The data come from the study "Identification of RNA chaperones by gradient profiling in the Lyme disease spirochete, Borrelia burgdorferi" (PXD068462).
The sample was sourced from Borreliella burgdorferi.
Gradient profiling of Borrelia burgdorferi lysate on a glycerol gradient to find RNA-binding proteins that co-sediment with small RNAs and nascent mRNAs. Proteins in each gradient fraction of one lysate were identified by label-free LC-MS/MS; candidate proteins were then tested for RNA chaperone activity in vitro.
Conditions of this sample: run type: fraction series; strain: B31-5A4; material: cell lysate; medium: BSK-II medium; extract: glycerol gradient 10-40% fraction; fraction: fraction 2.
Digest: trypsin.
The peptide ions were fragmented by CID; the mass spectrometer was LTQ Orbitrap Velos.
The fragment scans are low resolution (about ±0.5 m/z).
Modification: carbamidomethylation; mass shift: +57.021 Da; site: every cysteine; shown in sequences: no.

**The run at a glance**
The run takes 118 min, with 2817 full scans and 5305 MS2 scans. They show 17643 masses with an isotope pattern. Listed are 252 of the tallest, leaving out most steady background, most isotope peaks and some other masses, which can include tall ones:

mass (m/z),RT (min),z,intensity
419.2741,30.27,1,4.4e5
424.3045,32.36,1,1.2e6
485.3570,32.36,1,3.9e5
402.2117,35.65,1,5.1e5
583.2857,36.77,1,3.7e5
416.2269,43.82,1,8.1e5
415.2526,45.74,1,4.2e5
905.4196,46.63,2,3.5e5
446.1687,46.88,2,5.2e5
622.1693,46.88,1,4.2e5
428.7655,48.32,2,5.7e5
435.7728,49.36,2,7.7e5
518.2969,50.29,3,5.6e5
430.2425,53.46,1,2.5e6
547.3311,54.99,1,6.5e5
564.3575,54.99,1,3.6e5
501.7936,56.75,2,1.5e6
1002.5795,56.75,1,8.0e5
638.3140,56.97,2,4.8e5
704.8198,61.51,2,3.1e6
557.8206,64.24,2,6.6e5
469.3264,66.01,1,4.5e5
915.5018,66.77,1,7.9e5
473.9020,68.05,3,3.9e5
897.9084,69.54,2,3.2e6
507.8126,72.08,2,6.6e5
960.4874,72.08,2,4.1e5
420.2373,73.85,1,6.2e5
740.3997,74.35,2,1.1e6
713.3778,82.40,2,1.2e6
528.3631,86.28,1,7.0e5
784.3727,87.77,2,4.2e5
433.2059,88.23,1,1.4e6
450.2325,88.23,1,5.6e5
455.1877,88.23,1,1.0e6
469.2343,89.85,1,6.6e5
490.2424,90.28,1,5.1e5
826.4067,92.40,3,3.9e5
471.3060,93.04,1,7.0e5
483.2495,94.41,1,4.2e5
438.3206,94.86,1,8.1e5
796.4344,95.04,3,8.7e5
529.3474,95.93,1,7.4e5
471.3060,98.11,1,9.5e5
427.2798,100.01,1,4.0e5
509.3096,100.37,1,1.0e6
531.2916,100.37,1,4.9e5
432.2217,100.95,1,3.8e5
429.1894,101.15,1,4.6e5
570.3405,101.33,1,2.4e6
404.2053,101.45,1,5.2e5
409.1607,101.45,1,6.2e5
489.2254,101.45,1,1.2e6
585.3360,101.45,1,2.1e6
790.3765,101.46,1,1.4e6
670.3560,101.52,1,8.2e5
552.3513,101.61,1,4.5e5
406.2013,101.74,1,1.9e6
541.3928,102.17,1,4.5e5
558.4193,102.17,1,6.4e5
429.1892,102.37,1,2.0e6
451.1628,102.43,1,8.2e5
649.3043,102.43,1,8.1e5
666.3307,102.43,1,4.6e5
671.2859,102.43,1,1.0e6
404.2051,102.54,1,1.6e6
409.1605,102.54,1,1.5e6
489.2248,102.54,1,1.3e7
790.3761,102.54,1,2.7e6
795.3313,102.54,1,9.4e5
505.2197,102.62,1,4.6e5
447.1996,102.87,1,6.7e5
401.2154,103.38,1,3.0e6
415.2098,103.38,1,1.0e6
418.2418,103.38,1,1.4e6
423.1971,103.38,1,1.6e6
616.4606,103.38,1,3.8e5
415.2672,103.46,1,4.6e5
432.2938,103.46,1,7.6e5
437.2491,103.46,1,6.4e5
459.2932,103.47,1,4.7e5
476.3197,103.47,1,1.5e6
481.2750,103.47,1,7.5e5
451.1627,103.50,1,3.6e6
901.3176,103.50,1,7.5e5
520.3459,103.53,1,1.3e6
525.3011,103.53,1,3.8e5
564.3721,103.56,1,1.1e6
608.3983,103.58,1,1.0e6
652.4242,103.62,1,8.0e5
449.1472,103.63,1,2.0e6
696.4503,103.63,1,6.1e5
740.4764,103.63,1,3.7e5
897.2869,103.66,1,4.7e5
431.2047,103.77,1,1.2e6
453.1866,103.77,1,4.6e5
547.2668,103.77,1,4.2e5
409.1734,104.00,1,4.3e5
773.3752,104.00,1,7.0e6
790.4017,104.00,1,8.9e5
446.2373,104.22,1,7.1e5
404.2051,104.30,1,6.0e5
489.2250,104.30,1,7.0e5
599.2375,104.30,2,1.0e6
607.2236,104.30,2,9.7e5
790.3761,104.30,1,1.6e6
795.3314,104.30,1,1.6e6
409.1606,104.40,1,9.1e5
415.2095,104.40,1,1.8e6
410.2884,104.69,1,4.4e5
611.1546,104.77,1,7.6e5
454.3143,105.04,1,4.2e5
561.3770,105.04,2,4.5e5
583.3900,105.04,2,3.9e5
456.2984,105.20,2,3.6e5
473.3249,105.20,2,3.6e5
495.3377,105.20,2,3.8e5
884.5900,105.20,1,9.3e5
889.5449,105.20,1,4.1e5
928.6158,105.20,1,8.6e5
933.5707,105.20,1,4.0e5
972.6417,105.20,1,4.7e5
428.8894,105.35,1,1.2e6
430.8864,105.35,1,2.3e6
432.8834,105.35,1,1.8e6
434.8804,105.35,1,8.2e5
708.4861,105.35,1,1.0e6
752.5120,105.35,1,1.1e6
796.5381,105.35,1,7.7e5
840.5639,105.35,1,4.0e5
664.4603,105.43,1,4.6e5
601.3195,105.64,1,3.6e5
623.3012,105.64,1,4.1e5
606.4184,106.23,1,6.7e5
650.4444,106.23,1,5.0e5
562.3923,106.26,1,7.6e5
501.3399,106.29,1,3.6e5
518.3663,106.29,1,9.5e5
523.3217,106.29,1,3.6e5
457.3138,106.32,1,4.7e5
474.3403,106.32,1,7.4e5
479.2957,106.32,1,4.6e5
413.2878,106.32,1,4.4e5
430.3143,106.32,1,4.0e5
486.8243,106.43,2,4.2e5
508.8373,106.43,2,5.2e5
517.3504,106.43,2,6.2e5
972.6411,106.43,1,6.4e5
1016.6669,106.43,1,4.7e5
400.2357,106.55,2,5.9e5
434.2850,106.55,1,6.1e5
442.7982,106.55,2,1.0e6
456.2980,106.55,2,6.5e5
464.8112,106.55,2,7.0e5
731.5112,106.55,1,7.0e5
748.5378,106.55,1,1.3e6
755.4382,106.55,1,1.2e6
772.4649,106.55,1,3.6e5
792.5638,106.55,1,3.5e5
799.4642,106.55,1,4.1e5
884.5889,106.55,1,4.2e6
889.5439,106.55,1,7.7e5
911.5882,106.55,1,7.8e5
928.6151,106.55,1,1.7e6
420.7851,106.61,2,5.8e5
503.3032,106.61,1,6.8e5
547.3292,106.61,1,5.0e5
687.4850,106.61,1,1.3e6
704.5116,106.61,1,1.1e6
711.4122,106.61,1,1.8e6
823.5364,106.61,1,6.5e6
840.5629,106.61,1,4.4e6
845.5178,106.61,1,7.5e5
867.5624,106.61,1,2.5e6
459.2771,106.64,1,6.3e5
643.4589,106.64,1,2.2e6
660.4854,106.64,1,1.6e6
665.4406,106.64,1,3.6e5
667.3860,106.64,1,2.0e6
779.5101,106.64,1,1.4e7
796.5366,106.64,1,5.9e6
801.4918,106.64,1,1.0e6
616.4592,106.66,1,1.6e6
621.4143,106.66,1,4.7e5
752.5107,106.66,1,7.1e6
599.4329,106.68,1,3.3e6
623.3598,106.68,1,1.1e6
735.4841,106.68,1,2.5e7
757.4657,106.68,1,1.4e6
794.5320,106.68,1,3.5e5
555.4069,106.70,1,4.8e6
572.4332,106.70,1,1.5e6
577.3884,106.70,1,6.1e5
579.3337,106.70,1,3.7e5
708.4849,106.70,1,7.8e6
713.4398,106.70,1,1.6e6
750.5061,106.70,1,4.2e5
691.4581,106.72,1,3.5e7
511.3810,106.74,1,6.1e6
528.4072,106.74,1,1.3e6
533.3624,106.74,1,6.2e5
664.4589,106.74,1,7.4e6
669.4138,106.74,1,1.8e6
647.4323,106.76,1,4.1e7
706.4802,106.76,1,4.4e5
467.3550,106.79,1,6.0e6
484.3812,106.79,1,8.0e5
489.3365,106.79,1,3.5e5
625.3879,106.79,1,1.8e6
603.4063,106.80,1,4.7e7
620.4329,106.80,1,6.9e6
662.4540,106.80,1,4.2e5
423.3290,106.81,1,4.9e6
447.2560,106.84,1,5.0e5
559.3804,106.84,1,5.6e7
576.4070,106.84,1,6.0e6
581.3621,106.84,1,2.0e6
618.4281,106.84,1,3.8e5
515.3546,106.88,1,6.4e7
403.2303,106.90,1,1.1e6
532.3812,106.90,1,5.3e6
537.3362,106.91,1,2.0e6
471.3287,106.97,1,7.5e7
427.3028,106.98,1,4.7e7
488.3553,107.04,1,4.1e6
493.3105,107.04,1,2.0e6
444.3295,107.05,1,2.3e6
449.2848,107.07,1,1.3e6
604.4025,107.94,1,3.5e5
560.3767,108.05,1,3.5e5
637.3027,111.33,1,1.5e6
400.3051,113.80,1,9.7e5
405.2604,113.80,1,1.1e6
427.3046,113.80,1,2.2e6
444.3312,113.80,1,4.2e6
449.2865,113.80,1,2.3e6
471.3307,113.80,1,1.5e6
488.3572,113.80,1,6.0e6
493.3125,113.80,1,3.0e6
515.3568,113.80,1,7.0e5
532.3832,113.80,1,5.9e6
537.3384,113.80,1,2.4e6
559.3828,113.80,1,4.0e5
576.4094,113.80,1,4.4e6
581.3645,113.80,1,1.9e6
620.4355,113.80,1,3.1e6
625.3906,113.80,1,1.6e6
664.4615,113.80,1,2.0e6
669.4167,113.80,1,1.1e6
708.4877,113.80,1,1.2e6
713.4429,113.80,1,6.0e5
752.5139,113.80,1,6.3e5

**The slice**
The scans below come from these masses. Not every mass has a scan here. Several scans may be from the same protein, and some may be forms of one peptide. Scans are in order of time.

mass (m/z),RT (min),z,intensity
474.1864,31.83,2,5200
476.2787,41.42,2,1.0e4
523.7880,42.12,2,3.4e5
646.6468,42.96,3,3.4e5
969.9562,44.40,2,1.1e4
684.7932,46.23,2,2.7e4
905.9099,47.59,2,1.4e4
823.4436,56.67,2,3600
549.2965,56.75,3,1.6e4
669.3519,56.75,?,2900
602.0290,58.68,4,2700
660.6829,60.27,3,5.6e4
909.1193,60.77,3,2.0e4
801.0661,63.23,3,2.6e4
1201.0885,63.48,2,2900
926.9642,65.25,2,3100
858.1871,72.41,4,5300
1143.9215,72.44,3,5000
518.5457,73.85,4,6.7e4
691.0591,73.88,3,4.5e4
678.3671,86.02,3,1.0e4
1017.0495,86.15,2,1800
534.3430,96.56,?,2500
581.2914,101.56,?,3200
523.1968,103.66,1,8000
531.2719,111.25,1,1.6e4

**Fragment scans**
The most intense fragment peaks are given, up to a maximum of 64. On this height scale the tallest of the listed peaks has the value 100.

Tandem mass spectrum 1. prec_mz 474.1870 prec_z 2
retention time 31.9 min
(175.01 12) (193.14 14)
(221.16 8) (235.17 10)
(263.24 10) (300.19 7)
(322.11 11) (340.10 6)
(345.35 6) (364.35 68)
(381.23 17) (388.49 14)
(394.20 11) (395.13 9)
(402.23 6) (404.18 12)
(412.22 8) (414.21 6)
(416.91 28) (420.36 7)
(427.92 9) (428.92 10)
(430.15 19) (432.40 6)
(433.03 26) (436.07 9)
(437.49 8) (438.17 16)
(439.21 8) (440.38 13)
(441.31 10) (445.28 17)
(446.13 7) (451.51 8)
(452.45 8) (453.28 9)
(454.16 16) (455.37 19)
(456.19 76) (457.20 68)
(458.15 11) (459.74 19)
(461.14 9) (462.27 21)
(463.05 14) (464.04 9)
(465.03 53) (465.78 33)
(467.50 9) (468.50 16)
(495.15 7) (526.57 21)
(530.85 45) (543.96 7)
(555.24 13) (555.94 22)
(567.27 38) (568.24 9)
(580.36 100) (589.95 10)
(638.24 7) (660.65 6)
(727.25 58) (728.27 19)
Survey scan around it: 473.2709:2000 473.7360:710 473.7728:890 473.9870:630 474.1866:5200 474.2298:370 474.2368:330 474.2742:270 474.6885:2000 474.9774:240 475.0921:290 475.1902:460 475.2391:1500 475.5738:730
Peak annotations:
175.01	y1+ +R
404.18	y3+ +ND
567.27	y4+ +Y
727.25	y5+ +C
364.35	y5++
221.16	b2+ +GY
381.23	b3+ +C
193.14	a2+
465.03	prec-H2O++
568.24	y4+ 13C
728.27	y5+ 13C
Proposed peptide: GYCYNDR (likely)

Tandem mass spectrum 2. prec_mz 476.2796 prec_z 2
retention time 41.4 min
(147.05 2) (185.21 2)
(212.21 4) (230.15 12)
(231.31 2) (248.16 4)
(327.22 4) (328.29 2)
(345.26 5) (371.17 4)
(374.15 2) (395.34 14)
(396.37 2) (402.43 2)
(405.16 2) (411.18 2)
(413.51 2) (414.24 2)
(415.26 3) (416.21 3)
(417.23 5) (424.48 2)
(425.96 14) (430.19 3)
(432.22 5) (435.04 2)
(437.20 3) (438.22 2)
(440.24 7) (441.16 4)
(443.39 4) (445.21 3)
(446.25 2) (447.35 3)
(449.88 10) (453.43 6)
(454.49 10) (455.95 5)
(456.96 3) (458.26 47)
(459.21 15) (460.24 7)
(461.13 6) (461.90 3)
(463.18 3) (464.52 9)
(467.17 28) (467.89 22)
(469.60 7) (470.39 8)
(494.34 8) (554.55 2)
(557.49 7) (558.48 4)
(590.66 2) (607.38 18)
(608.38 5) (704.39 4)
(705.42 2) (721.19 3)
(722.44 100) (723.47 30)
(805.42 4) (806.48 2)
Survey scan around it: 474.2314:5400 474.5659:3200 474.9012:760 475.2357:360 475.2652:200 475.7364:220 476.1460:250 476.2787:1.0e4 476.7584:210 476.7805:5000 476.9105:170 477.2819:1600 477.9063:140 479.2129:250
Peak annotations:
147.05	y1+ +K
248.16	y2+ +T
395.34	y3+ +F
494.34	y4+ +V
607.38	y5+ +L
722.44	y6+ +D
425.96	y7++ +K
230.15	b2+ +TK
345.26	b3+ +D
458.26	b4+ +L
557.49	b5+ +V
805.42	b7+ +FT
212.21	b2-H2O+
327.22	b3-H2O+
440.24	b4-H2O+
467.17	prec-H2O++
396.37	y3+ 13C
459.21	b4+ 13C
608.38	y5+ 13C
723.47	y6+ 13C
806.48	b7+ 13C
Proposed peptide: TKDLVFTK (near certain)

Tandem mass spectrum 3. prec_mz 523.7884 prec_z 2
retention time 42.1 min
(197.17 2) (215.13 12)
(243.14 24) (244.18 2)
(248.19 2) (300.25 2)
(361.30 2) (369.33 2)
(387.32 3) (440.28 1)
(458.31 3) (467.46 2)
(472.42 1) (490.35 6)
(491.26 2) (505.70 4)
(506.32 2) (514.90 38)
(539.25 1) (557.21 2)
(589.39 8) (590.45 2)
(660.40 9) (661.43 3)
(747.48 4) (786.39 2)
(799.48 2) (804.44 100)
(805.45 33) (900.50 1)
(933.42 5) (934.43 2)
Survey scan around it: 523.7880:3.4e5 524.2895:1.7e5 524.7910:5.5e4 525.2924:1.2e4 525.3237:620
Peak annotations:
248.19	y2+ +TK
361.30	y3+ +I
490.35	y4+ +E
589.39	y5+ +V
660.40	y6+ +A
747.48	y7+ +S
804.44	y8+ +G
933.42	y9+ +E
243.14	b2+ +LE
387.32	b4+ +GS
458.31	b5+ +A
557.21	b6+ +V
799.48	b8+ +EI
900.50	b9+ +T
440.28	b5-H2O+
215.13	a2+
514.90	prec-H2O++
491.26	y4+ 13C
590.45	y5+ 13C
661.43	y6+ 13C
805.45	y8+ 13C
934.43	y9+ 13C
Proposed peptide: LEGSAVEITK (near certain)

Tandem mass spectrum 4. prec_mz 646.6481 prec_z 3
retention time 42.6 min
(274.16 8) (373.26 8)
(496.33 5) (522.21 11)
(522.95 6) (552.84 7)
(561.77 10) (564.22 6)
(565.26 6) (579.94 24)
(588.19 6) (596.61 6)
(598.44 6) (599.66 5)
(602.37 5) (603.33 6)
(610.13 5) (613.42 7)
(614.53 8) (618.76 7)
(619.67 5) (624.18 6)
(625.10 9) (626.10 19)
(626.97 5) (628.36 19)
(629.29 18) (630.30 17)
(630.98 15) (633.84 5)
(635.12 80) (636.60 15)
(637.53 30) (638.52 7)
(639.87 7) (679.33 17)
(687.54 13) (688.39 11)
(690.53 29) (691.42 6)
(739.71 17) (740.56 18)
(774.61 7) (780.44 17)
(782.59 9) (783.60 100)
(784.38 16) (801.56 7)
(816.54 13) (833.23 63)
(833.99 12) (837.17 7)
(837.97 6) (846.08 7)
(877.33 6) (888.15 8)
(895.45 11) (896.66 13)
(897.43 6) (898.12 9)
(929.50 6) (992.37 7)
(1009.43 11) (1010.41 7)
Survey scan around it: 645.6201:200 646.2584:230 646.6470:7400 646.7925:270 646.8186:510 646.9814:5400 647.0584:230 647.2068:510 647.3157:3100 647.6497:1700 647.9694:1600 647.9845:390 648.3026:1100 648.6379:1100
Peak annotations:
564.22	y6+
679.33	y7+ +D
780.44	y8+ +T
895.45	y9+ +D
1009.43	y10+ +N
561.77	y11++ +L
833.23	y16++
687.54	b7+
816.54	b8+ +E
929.50	b9+ +L
522.21	b10++ +N
579.94	b11++ +D
846.08	b17++
373.26	y4-NH3+
896.66	b18++ or y18-H2O++
1010.41	y10+ 13C
Proposed peptide: KSGEVSVELNDTDSSAATK (near certain)

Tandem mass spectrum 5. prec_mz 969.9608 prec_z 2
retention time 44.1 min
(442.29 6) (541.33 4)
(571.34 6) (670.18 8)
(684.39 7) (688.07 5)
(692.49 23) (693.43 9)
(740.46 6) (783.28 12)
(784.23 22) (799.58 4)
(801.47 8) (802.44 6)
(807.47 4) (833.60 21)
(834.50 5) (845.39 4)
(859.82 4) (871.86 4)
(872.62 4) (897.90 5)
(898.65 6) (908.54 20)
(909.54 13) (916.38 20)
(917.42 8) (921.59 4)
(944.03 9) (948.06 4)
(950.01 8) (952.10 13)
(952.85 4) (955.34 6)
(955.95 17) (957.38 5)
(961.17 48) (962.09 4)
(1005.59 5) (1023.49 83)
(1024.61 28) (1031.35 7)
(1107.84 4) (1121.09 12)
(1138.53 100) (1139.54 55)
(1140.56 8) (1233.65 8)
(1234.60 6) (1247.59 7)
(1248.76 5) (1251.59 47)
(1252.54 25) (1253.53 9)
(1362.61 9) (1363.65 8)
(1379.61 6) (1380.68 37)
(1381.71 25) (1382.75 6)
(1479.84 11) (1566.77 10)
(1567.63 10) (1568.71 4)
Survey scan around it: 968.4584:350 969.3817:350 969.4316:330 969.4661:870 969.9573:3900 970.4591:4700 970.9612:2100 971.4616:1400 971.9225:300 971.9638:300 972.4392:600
Peak annotations:
692.49	y7+
807.47	y8+ +D
908.54	y9+ +T
1023.49	y10+ +D
1138.53	y11+ +N(+0.98)
1251.59	y12+ +L
1380.68	y13+ +E
1479.84	y14+ +V
740.46	y14++
1566.77	y15+ +S
784.23	y15++
833.60	y16++ +V
897.90	y17++ +E
801.47	b8+
916.38	b9+ +N(+0.98)
1031.35	b10+ +D
1247.59	b12+ +TD
1005.59	y10-H2O+
1233.65	y12-H2O+
1362.61	y13-H2O+
442.29	b5-H2O+
541.33	b6-H2O+
670.18	b7-H2O+
783.28	b8-H2O+
961.17	prec-H2O++
693.43	y7+ 13C
909.54	y9+ 13C
917.42	b9+ 13C
1024.61	y10+ 13C
1139.54	y11+ 13C
1248.76	b12+ 13C
1252.54	y12+ 13C
1381.71	y13+ 13C
1567.63	y15+ 13C
Proposed peptide: SGEVSVELN(+0.98)DTDSSAATKK (near certain)

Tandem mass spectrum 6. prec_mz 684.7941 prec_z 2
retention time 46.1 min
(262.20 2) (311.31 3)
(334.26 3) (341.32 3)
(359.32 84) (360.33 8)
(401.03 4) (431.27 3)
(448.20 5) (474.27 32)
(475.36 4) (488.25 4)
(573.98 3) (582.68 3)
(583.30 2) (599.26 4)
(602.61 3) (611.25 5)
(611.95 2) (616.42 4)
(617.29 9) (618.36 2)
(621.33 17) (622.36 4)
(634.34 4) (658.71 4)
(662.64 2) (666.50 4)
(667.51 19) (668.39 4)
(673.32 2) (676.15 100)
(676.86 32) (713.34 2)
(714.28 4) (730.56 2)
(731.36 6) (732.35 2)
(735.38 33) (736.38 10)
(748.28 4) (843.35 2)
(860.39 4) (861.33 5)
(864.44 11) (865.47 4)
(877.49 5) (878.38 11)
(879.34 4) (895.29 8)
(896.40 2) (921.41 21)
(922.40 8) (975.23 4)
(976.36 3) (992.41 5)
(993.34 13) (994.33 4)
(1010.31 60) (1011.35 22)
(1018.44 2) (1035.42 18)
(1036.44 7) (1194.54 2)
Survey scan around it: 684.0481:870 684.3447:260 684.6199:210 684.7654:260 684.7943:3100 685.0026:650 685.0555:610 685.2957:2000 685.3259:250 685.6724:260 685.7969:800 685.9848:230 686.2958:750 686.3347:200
Peak annotations:
262.20	y2+ +SR
359.32	y3+ +P
474.27	y4+ +D
621.33	y5+ +F
735.38	y6+ +N
864.44	y7+ +E
921.41	y8+ +G
1035.42	y9+ +N
611.25	y11++ +GE
334.26	b3+ +FGE
448.20	b4+ +N
634.34	b6+ +GE
748.28	b7+ +N
895.29	b8+ +F
1010.31	b9+ +D
1194.54	b11+ +PS
1018.44	y9-NH3+
431.27	b4-NH3+
488.25	b5-NH3+
617.29	b6-NH3+
731.36	b7-NH3+
877.49	b8-H2O+
878.38	b8-NH3+
992.41	b9-H2O+
993.34	b9-NH3+
676.15	prec-H2O++
360.33	y3+ 13C
475.36	y4+ 13C
618.36	b6-NH3+ 13C
622.36	y5+ 13C
732.35	b7-NH3+ 13C
736.38	y6+ 13C
865.47	y7+ 13C
879.34	b8-NH3+ 13C
896.40	b8+ 13C
922.40	y8+ 13C
994.33	b9-NH3+ 13C
1011.35	b9+ 13C
1036.44	y9+ 13C
Proposed peptide: FGENGENFDPSR (near certain)

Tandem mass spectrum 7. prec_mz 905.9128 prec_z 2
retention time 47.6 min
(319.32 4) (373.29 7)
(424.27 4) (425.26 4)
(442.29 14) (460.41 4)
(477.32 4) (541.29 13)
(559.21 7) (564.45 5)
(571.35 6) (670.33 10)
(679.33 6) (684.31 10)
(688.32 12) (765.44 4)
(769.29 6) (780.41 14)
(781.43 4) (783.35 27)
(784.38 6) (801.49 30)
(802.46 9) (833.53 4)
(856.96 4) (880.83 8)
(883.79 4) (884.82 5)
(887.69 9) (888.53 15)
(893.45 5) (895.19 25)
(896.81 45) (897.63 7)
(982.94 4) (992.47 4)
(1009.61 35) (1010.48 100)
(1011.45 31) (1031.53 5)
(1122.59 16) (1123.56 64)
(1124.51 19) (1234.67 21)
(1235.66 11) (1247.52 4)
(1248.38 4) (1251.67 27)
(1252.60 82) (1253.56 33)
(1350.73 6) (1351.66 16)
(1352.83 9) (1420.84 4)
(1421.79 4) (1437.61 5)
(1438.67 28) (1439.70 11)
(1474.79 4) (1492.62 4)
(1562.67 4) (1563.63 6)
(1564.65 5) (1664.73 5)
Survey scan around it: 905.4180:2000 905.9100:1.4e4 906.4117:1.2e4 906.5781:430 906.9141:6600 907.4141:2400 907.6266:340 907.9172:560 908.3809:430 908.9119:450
Against scan 5, this peptide measures about 128.10 Da lighter. Shared peaks include that scan's b8+, b10+ and b12+. Shifted by that mass: scan 5's y7+ to 564.45 (y6+ here), y8+ to 679.33 (y7+ here), y9+ to 780.41 (y8+ here), y11+ to 1010.48 (y10+ here), y12+ to 1123.56 (y11+ here).
Peak annotations:
319.32	y3+ +ATK
477.32	y5+ +SA
564.45	y6+ +S
679.33	y7+ +D
780.41	y8+ +T
1010.48	y10+ +N(+0.98)D
1123.56	y11+ +L
1252.60	y12+ +E
1351.66	y13+ +V
1438.67	y14+ +S
559.21	b6+
688.32	b7+ +E
801.49	b8+ +L
1031.53	b10+ +N(+0.98)D
1247.52	b12+ +TD
1492.62	b15+ +SSA
1563.63	b16+ +A
1664.73	b17+ +T
992.47	y10-H2O+
1234.67	y12-H2O+
442.29	b5-H2O+
541.29	b6-H2O+
670.33	b7-H2O+
783.35	b8-H2O+
1474.79	b15-H2O+
888.53	a9+
896.81	prec-H2O++
781.43	y8+ 13C
802.46	b8+ 13C
1011.45	y10+ 13C
1124.51	y11+ 13C
1235.66	y12-H2O+ 13C
1248.38	b12+ 13C
1253.56	y12+ 13C
1352.83	y13+ 13C
1439.70	y14+ 13C
1564.65	b16+ 13C
Proposed peptide: SGEVSVELN(+0.98)DTDSSAATK (very likely)

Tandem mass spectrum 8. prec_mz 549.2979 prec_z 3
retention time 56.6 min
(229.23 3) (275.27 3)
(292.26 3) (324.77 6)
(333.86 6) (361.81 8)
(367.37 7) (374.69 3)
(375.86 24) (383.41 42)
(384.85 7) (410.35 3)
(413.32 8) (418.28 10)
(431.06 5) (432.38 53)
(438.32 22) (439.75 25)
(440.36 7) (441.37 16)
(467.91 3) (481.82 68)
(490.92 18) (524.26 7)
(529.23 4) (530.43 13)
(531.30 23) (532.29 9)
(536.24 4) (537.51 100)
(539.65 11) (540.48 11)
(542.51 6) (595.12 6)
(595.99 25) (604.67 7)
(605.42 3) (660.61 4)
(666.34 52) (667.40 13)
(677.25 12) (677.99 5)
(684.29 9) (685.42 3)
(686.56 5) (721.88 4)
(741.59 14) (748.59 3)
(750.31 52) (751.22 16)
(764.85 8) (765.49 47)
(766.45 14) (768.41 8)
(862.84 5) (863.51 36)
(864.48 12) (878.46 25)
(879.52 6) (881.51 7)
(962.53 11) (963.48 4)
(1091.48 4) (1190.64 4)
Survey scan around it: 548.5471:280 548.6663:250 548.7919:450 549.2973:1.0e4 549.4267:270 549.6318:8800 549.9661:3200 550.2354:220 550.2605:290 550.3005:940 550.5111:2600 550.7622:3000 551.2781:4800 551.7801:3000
Peak annotations:
275.27	y2+ +QK
438.32	y3+ +Y
537.51	y4+ +V
666.34	y5+ +E
333.86	y5++
765.49	y6+ +V
383.41	y6++
878.46	y7+ +I
439.75	y7++
542.51	b5+
768.41	b7+ +PE
384.85	b7++
881.51	b8+ +I
441.37	b8++
490.92	b9++ +V
686.56	b12++ +EVY
750.31	b13++ +Q
410.35	b4-H2O+
524.26	b5-H2O+
375.86	b7-H2O++
863.51	b8-H2O+
432.38	b8-H2O++
962.53	b9-H2O+
595.99	b11-H2O++
741.59	b13-H2O++
667.40	y5+ 13C
766.45	y6+ 13C
864.48	b8-H2O+ 13C
879.52	y7+ 13C
963.48	b9-H2O+ 13C
Proposed peptide: EGLKNPEIVEVYQK (near certain)

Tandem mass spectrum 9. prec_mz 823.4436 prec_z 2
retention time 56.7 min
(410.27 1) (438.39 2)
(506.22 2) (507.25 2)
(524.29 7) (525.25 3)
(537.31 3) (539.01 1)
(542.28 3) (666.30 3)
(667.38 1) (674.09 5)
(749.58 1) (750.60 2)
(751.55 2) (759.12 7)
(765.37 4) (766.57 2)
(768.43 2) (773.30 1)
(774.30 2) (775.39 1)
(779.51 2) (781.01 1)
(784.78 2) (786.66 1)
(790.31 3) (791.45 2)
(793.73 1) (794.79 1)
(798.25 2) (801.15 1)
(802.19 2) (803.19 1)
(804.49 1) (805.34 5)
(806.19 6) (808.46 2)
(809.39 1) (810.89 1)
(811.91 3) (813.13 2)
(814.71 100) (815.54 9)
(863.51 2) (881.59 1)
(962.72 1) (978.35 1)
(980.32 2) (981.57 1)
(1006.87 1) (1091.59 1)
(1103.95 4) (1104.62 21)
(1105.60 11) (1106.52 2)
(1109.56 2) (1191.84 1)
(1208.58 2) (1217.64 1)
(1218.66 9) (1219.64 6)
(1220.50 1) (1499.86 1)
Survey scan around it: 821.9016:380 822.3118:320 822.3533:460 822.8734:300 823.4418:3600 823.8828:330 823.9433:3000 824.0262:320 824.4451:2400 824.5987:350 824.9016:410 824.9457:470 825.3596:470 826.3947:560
The same neutral mass as scan 8, at another charge and at about the same time. Recurring here: scan 8's b5+, y3+, y4+, y5+ and y6+.
Peak annotations:
438.39	y3+ +YQK
537.31	y4+ +V
666.30	y5+ +E
765.37	y6+ +V
1104.62	y9+ +PEI
1218.66	y10+ +N
674.09	y11++ +K
759.12	y13++ +GL
542.28	b5+
524.29	b5-H2O+
863.51	b8-H2O+
814.71	prec-H2O++
667.38	y5+ 13C
766.57	y6+ 13C
1105.60	y9+ 13C
1219.64	y10+ 13C
Proposed peptide: EGLKNPEIVEVYQK (near certain)

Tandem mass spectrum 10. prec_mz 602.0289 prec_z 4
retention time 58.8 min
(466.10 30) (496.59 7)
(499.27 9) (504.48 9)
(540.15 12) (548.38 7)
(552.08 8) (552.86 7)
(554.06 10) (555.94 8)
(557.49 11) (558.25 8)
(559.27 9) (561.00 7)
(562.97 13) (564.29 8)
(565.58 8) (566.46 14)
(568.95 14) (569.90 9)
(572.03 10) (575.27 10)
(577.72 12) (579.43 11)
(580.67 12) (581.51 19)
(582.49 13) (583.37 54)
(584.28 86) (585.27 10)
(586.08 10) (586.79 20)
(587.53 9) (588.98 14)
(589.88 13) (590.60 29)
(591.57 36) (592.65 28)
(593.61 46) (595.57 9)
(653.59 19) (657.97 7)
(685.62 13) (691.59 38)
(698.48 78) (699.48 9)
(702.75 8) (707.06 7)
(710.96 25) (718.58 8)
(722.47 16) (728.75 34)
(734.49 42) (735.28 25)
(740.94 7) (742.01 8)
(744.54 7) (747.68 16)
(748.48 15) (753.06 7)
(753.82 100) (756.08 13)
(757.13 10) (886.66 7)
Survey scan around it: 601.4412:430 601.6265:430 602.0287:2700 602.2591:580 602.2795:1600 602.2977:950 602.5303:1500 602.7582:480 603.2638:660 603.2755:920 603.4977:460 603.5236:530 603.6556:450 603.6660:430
Peak annotations:
718.58	y6+
698.48	y12++
756.08	y13++ +D
886.66	y15++ +NF
591.57	y15+++
691.59	y18+++ +NGE
734.49	y19+++ +E
744.54	b13++
753.82	b20+++ or y20+++
Proposed peptide: FGENGENFDPSRHEAISIEEK (toss-up)

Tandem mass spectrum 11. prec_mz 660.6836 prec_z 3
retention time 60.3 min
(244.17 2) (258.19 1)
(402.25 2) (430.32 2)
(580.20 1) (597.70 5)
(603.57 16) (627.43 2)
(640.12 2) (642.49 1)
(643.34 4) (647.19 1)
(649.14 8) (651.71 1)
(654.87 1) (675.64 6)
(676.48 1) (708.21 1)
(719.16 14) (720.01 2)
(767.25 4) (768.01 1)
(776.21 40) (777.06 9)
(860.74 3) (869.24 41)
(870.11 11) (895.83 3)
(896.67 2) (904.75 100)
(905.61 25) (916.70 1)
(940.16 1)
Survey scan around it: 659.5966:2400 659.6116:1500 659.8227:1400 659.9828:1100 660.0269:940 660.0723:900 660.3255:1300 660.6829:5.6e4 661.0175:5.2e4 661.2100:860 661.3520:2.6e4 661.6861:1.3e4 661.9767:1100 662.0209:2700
Peak annotations:
675.64	y13++
719.16	y14++ +S
776.21	y15++ +N
869.24	y16++ +W
904.75	y17++ +A
603.57	y17+++
430.32	b4+
Proposed peptide: TAAWNSGTSTLTITVNSKK (very likely)

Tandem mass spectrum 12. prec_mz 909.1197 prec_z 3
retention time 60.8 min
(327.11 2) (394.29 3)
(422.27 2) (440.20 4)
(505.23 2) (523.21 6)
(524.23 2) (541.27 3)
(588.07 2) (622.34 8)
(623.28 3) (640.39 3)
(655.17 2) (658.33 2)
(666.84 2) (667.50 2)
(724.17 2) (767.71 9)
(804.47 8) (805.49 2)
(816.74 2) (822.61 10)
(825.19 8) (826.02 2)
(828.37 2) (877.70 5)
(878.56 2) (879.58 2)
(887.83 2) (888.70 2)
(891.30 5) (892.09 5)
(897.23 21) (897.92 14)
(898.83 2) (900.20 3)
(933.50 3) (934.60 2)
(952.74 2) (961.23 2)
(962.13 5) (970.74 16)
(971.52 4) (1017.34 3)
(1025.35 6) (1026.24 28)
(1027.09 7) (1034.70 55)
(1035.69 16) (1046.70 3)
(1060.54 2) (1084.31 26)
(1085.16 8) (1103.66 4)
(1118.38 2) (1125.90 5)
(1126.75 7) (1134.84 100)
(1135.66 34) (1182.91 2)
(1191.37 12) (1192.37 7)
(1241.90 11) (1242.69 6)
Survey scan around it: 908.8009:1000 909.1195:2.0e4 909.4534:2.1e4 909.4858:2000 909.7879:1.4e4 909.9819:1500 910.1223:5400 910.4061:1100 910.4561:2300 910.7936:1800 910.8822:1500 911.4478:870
Peak annotations:
804.47	y8+
933.50	y9+ +E
1046.70	y10+ +L
767.71	y15++
825.19	y16++ +D
970.74	y18++ +QY
1034.70	y19++ +Q
1084.31	y20++ +V
1134.84	y21++ +T
1191.37	y22++ +I
1241.90	y23++ +T
897.23	b16++
327.11	b3-H2O+
440.20	b4-H2O+
541.27	b5-H2O+
897.92	y17-NH3++ or y17-H2O++
805.49	y8+ 13C
Proposed peptide: ENTITVQQYDSNGTKLEGSAVEITK (near certain)

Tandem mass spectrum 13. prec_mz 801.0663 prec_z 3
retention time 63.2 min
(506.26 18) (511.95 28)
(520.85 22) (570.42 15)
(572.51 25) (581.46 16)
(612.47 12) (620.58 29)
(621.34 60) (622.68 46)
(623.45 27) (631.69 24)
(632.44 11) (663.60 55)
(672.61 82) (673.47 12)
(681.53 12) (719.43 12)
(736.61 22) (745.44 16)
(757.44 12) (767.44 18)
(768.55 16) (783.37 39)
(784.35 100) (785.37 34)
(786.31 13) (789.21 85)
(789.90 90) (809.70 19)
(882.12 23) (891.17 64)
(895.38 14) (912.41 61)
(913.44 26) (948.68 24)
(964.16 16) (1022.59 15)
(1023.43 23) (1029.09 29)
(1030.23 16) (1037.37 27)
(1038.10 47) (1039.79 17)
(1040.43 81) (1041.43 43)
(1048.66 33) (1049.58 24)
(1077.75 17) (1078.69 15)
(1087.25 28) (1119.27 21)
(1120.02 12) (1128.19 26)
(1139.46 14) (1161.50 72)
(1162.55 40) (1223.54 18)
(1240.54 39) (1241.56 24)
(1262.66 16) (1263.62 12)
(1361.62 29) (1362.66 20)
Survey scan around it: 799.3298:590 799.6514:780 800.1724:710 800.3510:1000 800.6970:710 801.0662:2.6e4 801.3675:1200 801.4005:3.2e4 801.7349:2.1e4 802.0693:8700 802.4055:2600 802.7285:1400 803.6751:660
Peak annotations:
506.26	y5+
621.34	y6+ +D
784.35	y7+ +Y
912.41	y8+ +Q
1040.43	y9+ +Q
520.85	y9++
1139.46	y10+ +V
570.42	y10++
1240.54	y11+ +T
964.16	y17++
1037.37	y18++ +F
1087.25	y19++ +V
1161.50	b10+
581.46	b10++
1262.66	b11+ +T
1361.62	b12+ +V
681.53	b12++
745.44	b13++ +Q
809.70	b14++ +Q
891.17	b15++ +Y
948.68	b16++ +D
1077.75	b19++ +SNG
1128.19	b20++ +T
895.38	y8-NH3+
1023.43	y9-NH3+
1223.54	y11-NH3+
882.12	b15-H2O++
1048.66	b9+ or b18++
785.37	y7+ 13C
1041.43	y9+ 13C
1162.55	b10+ 13C
1241.56	y11+ 13C
1263.62	b11+ 13C
1362.66	b12+ 13C
Proposed peptide: DLVFTKENTITVQQYDSNGTK (near certain)

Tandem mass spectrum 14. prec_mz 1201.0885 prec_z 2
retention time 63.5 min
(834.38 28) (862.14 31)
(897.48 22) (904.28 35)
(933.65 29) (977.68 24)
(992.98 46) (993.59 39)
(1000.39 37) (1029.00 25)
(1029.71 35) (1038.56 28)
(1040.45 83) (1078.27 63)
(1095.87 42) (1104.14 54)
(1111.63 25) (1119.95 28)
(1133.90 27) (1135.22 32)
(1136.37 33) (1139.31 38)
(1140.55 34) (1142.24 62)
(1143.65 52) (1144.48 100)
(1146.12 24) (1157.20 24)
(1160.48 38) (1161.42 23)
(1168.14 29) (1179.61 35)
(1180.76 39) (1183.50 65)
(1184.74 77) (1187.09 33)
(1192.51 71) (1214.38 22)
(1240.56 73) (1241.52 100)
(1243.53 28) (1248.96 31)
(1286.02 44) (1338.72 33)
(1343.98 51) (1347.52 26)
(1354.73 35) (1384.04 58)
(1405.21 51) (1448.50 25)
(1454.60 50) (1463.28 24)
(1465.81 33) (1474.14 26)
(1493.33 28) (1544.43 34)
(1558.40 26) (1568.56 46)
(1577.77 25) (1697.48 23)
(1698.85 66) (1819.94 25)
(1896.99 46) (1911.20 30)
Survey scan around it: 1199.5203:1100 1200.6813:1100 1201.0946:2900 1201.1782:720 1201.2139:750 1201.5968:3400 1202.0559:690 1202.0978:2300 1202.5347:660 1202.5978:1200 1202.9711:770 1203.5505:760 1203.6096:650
The same neutral mass as scan 13, at another charge and at about the same time. Shared peaks include that scan's y9+, y10+ and y11+.
Peak annotations:
1040.45	y9+
1139.31	y10+ +V
1240.56	y11+ +T
1454.60	y13+ +TI
1568.56	y14+ +N
1697.48	y15+ +E
1143.65	y20++
Proposed peptide: DLVFTKENTITVQQYDSNGTK (very likely)

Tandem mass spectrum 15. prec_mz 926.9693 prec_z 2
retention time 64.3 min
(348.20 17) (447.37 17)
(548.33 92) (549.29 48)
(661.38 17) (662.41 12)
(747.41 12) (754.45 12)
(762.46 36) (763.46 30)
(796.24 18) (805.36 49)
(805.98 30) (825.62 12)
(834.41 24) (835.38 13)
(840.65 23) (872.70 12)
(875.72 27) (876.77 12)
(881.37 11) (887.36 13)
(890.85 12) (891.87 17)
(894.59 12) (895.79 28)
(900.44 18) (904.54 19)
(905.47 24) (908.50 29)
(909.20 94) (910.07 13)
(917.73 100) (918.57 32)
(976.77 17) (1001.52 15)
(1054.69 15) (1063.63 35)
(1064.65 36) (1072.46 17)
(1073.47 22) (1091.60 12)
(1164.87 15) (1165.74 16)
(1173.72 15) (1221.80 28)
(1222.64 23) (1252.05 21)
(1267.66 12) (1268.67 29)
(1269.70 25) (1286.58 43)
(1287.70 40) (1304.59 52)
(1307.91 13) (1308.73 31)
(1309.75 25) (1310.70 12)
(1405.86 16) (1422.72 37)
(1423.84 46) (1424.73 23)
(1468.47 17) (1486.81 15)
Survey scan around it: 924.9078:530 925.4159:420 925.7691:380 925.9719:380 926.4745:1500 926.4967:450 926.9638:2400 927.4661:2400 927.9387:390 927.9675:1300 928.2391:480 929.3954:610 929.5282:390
Peak annotations:
348.20	y3+ +NSK
447.37	y4+ +V
548.33	y5+ +T
661.38	y6+ +I
762.46	y7+ +T
1063.63	y10+ +STL
1221.80	y12+ +GT
1308.73	y13+ +S
1422.72	y14+ +N
805.36	y15++ +W
840.65	y16++ +A
1304.59	b13+
1072.46	b11-H2O+
1073.47	b11-NH3+
1286.58	b13-H2O+
1486.81	b15-H2O+
917.73	prec-H2O++
1222.64	y12+ 13C
1287.70	b13-H2O+ 13C
1309.75	y13+ 13C
Proposed peptide: TAAWNSGTSTLTITVNSK as its M+1 isotope (toss-up); or TAAWN(+0.98)SGTSTLTITVNSK (long shot); or TAAWNSGTSTLTITVN(+0.98)SK (long shot)

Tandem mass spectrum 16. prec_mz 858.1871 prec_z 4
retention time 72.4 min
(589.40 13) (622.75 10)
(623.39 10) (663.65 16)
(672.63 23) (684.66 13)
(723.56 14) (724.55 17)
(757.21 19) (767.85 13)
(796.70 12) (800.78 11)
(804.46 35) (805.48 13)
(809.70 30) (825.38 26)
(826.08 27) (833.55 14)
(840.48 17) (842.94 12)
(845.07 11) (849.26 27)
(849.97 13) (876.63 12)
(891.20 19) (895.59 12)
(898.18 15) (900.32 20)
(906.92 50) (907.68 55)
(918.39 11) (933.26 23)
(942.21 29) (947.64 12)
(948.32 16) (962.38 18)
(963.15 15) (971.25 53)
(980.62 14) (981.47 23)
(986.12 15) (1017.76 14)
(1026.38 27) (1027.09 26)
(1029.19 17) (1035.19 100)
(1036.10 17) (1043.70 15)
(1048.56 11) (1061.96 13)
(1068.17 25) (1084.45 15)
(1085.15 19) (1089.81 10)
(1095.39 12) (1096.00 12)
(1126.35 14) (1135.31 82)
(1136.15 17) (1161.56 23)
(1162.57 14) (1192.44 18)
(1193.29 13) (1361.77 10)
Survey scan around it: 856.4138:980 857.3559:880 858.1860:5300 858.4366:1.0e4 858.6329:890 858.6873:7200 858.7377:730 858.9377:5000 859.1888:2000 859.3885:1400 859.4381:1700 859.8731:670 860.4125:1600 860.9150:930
Against scan 12, this peptide measures about 704.38 Da heavier. Shared peaks include scan 12's y8+, y9+, y15++, y16++, y19++, y20++ and y21++.
Peak annotations:
589.40	y5+
804.46	y8+ +GSA
933.26	y9+ +E
767.85	y15++
825.38	y16++ +D
906.92	y17++ +Y
971.25	y18++ +Q
1035.19	y19++ +Q
1084.45	y20++ +V
1135.31	y21++ +T
1048.56	b9+
1161.56	b10+ +I
1361.77	b12+ +TV
891.20	b15++ +QQY
1192.44	b21++
805.48	y8+ 13C
1162.57	b10+ 13C
Proposed peptide: DLVFTKENTITVQQYDSN(+0.98)GTKLEGSAVEITK (very likely)

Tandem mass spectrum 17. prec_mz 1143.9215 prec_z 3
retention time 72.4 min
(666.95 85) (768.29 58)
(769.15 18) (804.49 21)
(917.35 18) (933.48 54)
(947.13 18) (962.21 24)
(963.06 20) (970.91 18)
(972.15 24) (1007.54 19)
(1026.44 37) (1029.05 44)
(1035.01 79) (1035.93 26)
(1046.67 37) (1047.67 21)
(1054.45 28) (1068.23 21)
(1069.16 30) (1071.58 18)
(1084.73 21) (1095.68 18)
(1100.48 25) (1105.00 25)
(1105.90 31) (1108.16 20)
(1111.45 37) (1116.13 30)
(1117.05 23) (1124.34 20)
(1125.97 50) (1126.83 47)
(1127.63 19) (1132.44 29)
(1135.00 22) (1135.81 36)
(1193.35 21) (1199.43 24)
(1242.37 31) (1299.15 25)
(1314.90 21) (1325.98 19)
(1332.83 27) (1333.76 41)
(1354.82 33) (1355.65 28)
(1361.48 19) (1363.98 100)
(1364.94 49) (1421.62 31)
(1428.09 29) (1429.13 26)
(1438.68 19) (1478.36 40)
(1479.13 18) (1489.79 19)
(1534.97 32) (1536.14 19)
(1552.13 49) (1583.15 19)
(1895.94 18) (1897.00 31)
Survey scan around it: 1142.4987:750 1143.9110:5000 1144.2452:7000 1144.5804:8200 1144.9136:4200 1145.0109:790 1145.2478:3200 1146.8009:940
The same neutral mass as scan 16, at another charge and at about the same time. The peaks in common include that scan's y8+, y9+, y15++, y18++, y20++ and y21++.
Peak annotations:
804.49	y8+
933.48	y9+ +E
1046.67	y10+ +L
1332.83	y13+ +GTK
666.95	y13++
1534.97	y15+ +SN(+0.98)
768.29	y15++
970.91	y18++ +QYD
1084.73	y20++ +VQ
1135.00	y21++ +T
1242.37	y23++ +TI
1299.15	y24++ +N
1363.98	y25++ +E
1428.09	y26++ +K
1478.36	y27++ +T
1552.13	y28++ +F
1068.23	y29+++ +V
1105.90	y30+++ +L
1489.79	b13+
1895.94	b16+ +QYD
1421.62	b26++
1095.68	b30+++
962.21	y18-H2O++
1069.16	b19-H2O++
1583.15	b29-H2O++
1035.01	y19++ or y28+++
1047.67	y10+ 13C
1536.14	y15+ 13C
Proposed peptide: DLVFTKENTITVQQYDSN(+0.98)GTKLEGSAVEITK (very likely)

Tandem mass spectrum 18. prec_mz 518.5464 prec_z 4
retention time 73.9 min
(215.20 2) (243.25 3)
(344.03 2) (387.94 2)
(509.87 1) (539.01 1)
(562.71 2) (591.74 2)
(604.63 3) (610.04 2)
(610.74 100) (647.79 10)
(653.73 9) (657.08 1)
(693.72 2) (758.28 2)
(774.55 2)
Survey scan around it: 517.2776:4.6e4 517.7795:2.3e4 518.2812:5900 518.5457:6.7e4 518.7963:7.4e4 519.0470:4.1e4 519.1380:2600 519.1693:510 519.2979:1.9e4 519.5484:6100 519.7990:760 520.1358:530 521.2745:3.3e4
Peak annotations:
758.28	y13++
610.74	y17+++
653.73	y18+++ +E
215.20	a2+
647.79	y18-H2O+++ or y18-NH3+++
Proposed peptide: LEGSAVEITKLDEIKNALK (toss-up); or LEGSAVEITKLDELKNALK (toss-up)

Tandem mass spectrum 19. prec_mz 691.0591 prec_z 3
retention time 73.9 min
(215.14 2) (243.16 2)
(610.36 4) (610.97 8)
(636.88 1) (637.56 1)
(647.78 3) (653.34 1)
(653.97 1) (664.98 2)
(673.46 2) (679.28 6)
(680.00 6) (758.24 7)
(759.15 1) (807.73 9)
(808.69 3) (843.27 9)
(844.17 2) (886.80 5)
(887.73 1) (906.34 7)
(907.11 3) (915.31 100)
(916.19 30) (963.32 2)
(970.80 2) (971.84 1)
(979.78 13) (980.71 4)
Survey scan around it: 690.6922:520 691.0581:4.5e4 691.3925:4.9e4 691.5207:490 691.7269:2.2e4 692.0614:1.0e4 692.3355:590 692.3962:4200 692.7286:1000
Peak annotations:
758.24	y13++
807.73	y14++ +V
843.27	y15++ +A
886.80	y16++ +S
915.31	y17++ +G
610.36	y17+++
979.78	y18++ +E
243.16	b2+ +LE
Proposed peptide: LEGSAVEITKLDEIKNALK (toss-up); or LEGSAVEITKLDELKNALK (toss-up)

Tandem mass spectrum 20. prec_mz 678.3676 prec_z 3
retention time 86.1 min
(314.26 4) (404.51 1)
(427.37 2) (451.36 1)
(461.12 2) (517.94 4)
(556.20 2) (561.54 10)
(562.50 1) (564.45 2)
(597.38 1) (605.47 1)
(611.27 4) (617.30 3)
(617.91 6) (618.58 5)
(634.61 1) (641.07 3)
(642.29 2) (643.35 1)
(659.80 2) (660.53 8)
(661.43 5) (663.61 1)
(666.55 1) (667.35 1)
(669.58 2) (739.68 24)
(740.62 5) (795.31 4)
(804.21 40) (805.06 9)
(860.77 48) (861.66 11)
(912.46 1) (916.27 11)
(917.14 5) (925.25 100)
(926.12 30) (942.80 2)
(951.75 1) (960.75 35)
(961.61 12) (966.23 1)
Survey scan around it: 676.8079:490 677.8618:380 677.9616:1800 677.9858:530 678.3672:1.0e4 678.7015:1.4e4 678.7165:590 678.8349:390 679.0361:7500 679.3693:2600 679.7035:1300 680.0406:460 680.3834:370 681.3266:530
Peak annotations:
564.45	y4+
461.12	y7++ +LKD
517.94	y8++ +N
561.54	y9++ +S
617.91	y10++ +I
739.68	y12++ +NE
804.21	y13++ +E
860.77	y14++ +L
925.25	y15++ +E
617.30	y15+++
960.75	y16++ +A
641.07	y16+++
314.26	b3+ +IAE
556.20	b5+ +LE
916.27	y15-H2O++
Proposed peptide: IAELENEISNLKDLYLR (near certain)

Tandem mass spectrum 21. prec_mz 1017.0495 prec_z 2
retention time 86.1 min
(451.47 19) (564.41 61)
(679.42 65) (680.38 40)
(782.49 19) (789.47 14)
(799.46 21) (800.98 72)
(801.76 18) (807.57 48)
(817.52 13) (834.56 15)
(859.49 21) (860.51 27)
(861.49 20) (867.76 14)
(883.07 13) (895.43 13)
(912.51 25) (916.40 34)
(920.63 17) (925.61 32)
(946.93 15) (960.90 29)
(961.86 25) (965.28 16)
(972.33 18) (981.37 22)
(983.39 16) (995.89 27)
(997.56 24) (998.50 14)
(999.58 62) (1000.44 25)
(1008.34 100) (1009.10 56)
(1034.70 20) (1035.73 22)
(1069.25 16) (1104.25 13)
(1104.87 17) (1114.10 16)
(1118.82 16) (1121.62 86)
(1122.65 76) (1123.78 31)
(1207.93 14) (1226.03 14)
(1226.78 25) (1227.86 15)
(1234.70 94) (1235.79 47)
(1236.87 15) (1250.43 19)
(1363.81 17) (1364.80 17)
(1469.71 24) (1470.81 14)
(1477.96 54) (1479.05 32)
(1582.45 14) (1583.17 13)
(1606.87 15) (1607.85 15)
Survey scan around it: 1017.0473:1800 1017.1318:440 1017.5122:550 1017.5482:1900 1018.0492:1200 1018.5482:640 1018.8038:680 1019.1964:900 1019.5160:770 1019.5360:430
Same neutral mass as scan 20, at another charge and at about the same time. Shared peaks include that scan's y4+, y14++ and y16++.
Peak annotations:
451.47	y3+ +YLR
564.41	y4+ +L
679.42	y5+ +D
807.57	y6+ +K
920.63	y7+ +L
1034.70	y8+ +N
1121.62	y9+ +S
1234.70	y10+ +I
1363.81	y11+ +E
1477.96	y12+ +N
1606.87	y13+ +E
860.51	y14++ +L
960.90	y16++ +AE
799.46	b7+
912.51	b8+ +I
999.58	b9+ +S
1226.78	b11+ +NL
1469.71	b13+ +KD
789.47	y6-H2O+
782.49	b7-NH3+
895.43	b8-NH3+
1008.34	prec-H2O++
1000.44	b9+ 13C
1122.65	y9+ 13C
1227.86	b11+ 13C
1235.79	y10+ 13C
1364.80	y11+ 13C
1470.81	b13+ 13C
1479.05	y12+ 13C
1607.85	y13+ 13C
Proposed peptide: IAELENEISNLKDLYLR (near certain)

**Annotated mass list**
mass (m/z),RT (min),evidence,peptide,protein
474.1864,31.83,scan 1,GYCYNDR (uncertain),"grpE, if the peptide is right"
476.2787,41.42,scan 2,TKDLVFTK,ospA
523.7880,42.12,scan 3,LEGSAVEITK,ospA
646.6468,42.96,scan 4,KSGEVSVELNDTDSSAATK,ospA
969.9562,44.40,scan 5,SGEVSVELN(+0.98)DTDSSAATKK,ospA
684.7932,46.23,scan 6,FGENGENFDPSR,grpE
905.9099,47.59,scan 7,SGEVSVELN(+0.98)DTDSSAATK,ospA
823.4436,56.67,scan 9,EGLKNPEIVEVYQK,grpE
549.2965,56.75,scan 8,EGLKNPEIVEVYQK,grpE
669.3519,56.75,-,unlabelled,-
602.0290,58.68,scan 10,FGENGENFDPSRHEAISIEEK (only a guess),"grpE, if the peptide is right"
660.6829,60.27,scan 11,TAAWNSGTSTLTITVNSKK,ospA
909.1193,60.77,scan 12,ENTITVQQYDSNGTKLEGSAVEITK,ospA
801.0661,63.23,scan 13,DLVFTKENTITVQQYDSNGTK,ospA
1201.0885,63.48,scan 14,DLVFTKENTITVQQYDSNGTK,ospA
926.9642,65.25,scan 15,TAAWNSGTSTLTITVNSK as its M+1 isotope (modification uncertain),ospA
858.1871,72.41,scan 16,DLVFTKENTITVQQYDSN(+0.98)GTKLEGSAVEITK,ospA
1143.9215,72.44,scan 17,DLVFTKENTITVQQYDSN(+0.98)GTKLEGSAVEITK,ospA
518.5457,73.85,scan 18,LEGSAVEITKLDEIKNALK (I or L uncertain),ospA
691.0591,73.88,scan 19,LEGSAVEITKLDEIKNALK (I or L uncertain),ospA
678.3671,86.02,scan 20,IAELENEISNLKDLYLR,grpE
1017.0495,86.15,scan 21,IAELENEISNLKDLYLR,grpE
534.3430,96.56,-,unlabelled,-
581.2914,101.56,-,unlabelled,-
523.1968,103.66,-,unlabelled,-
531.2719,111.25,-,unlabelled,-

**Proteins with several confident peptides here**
- Scans 2, 3, 4, 5, 7, 11, 12, 13, 14, 15, 16, 17, 18 and 19: 11 peptides of Outer surface protein A (ospA, P0CL66). These scans cover residues 193-273 of its 273 residues.
- Scans 6, 8, 9, 20 and 21: 3 peptides of Protein GrpE (grpE, P28609). These scans cover residues 38-54, 132-143 and 153-166 of its 187 residues. Scans 1 and 10 may belong here too.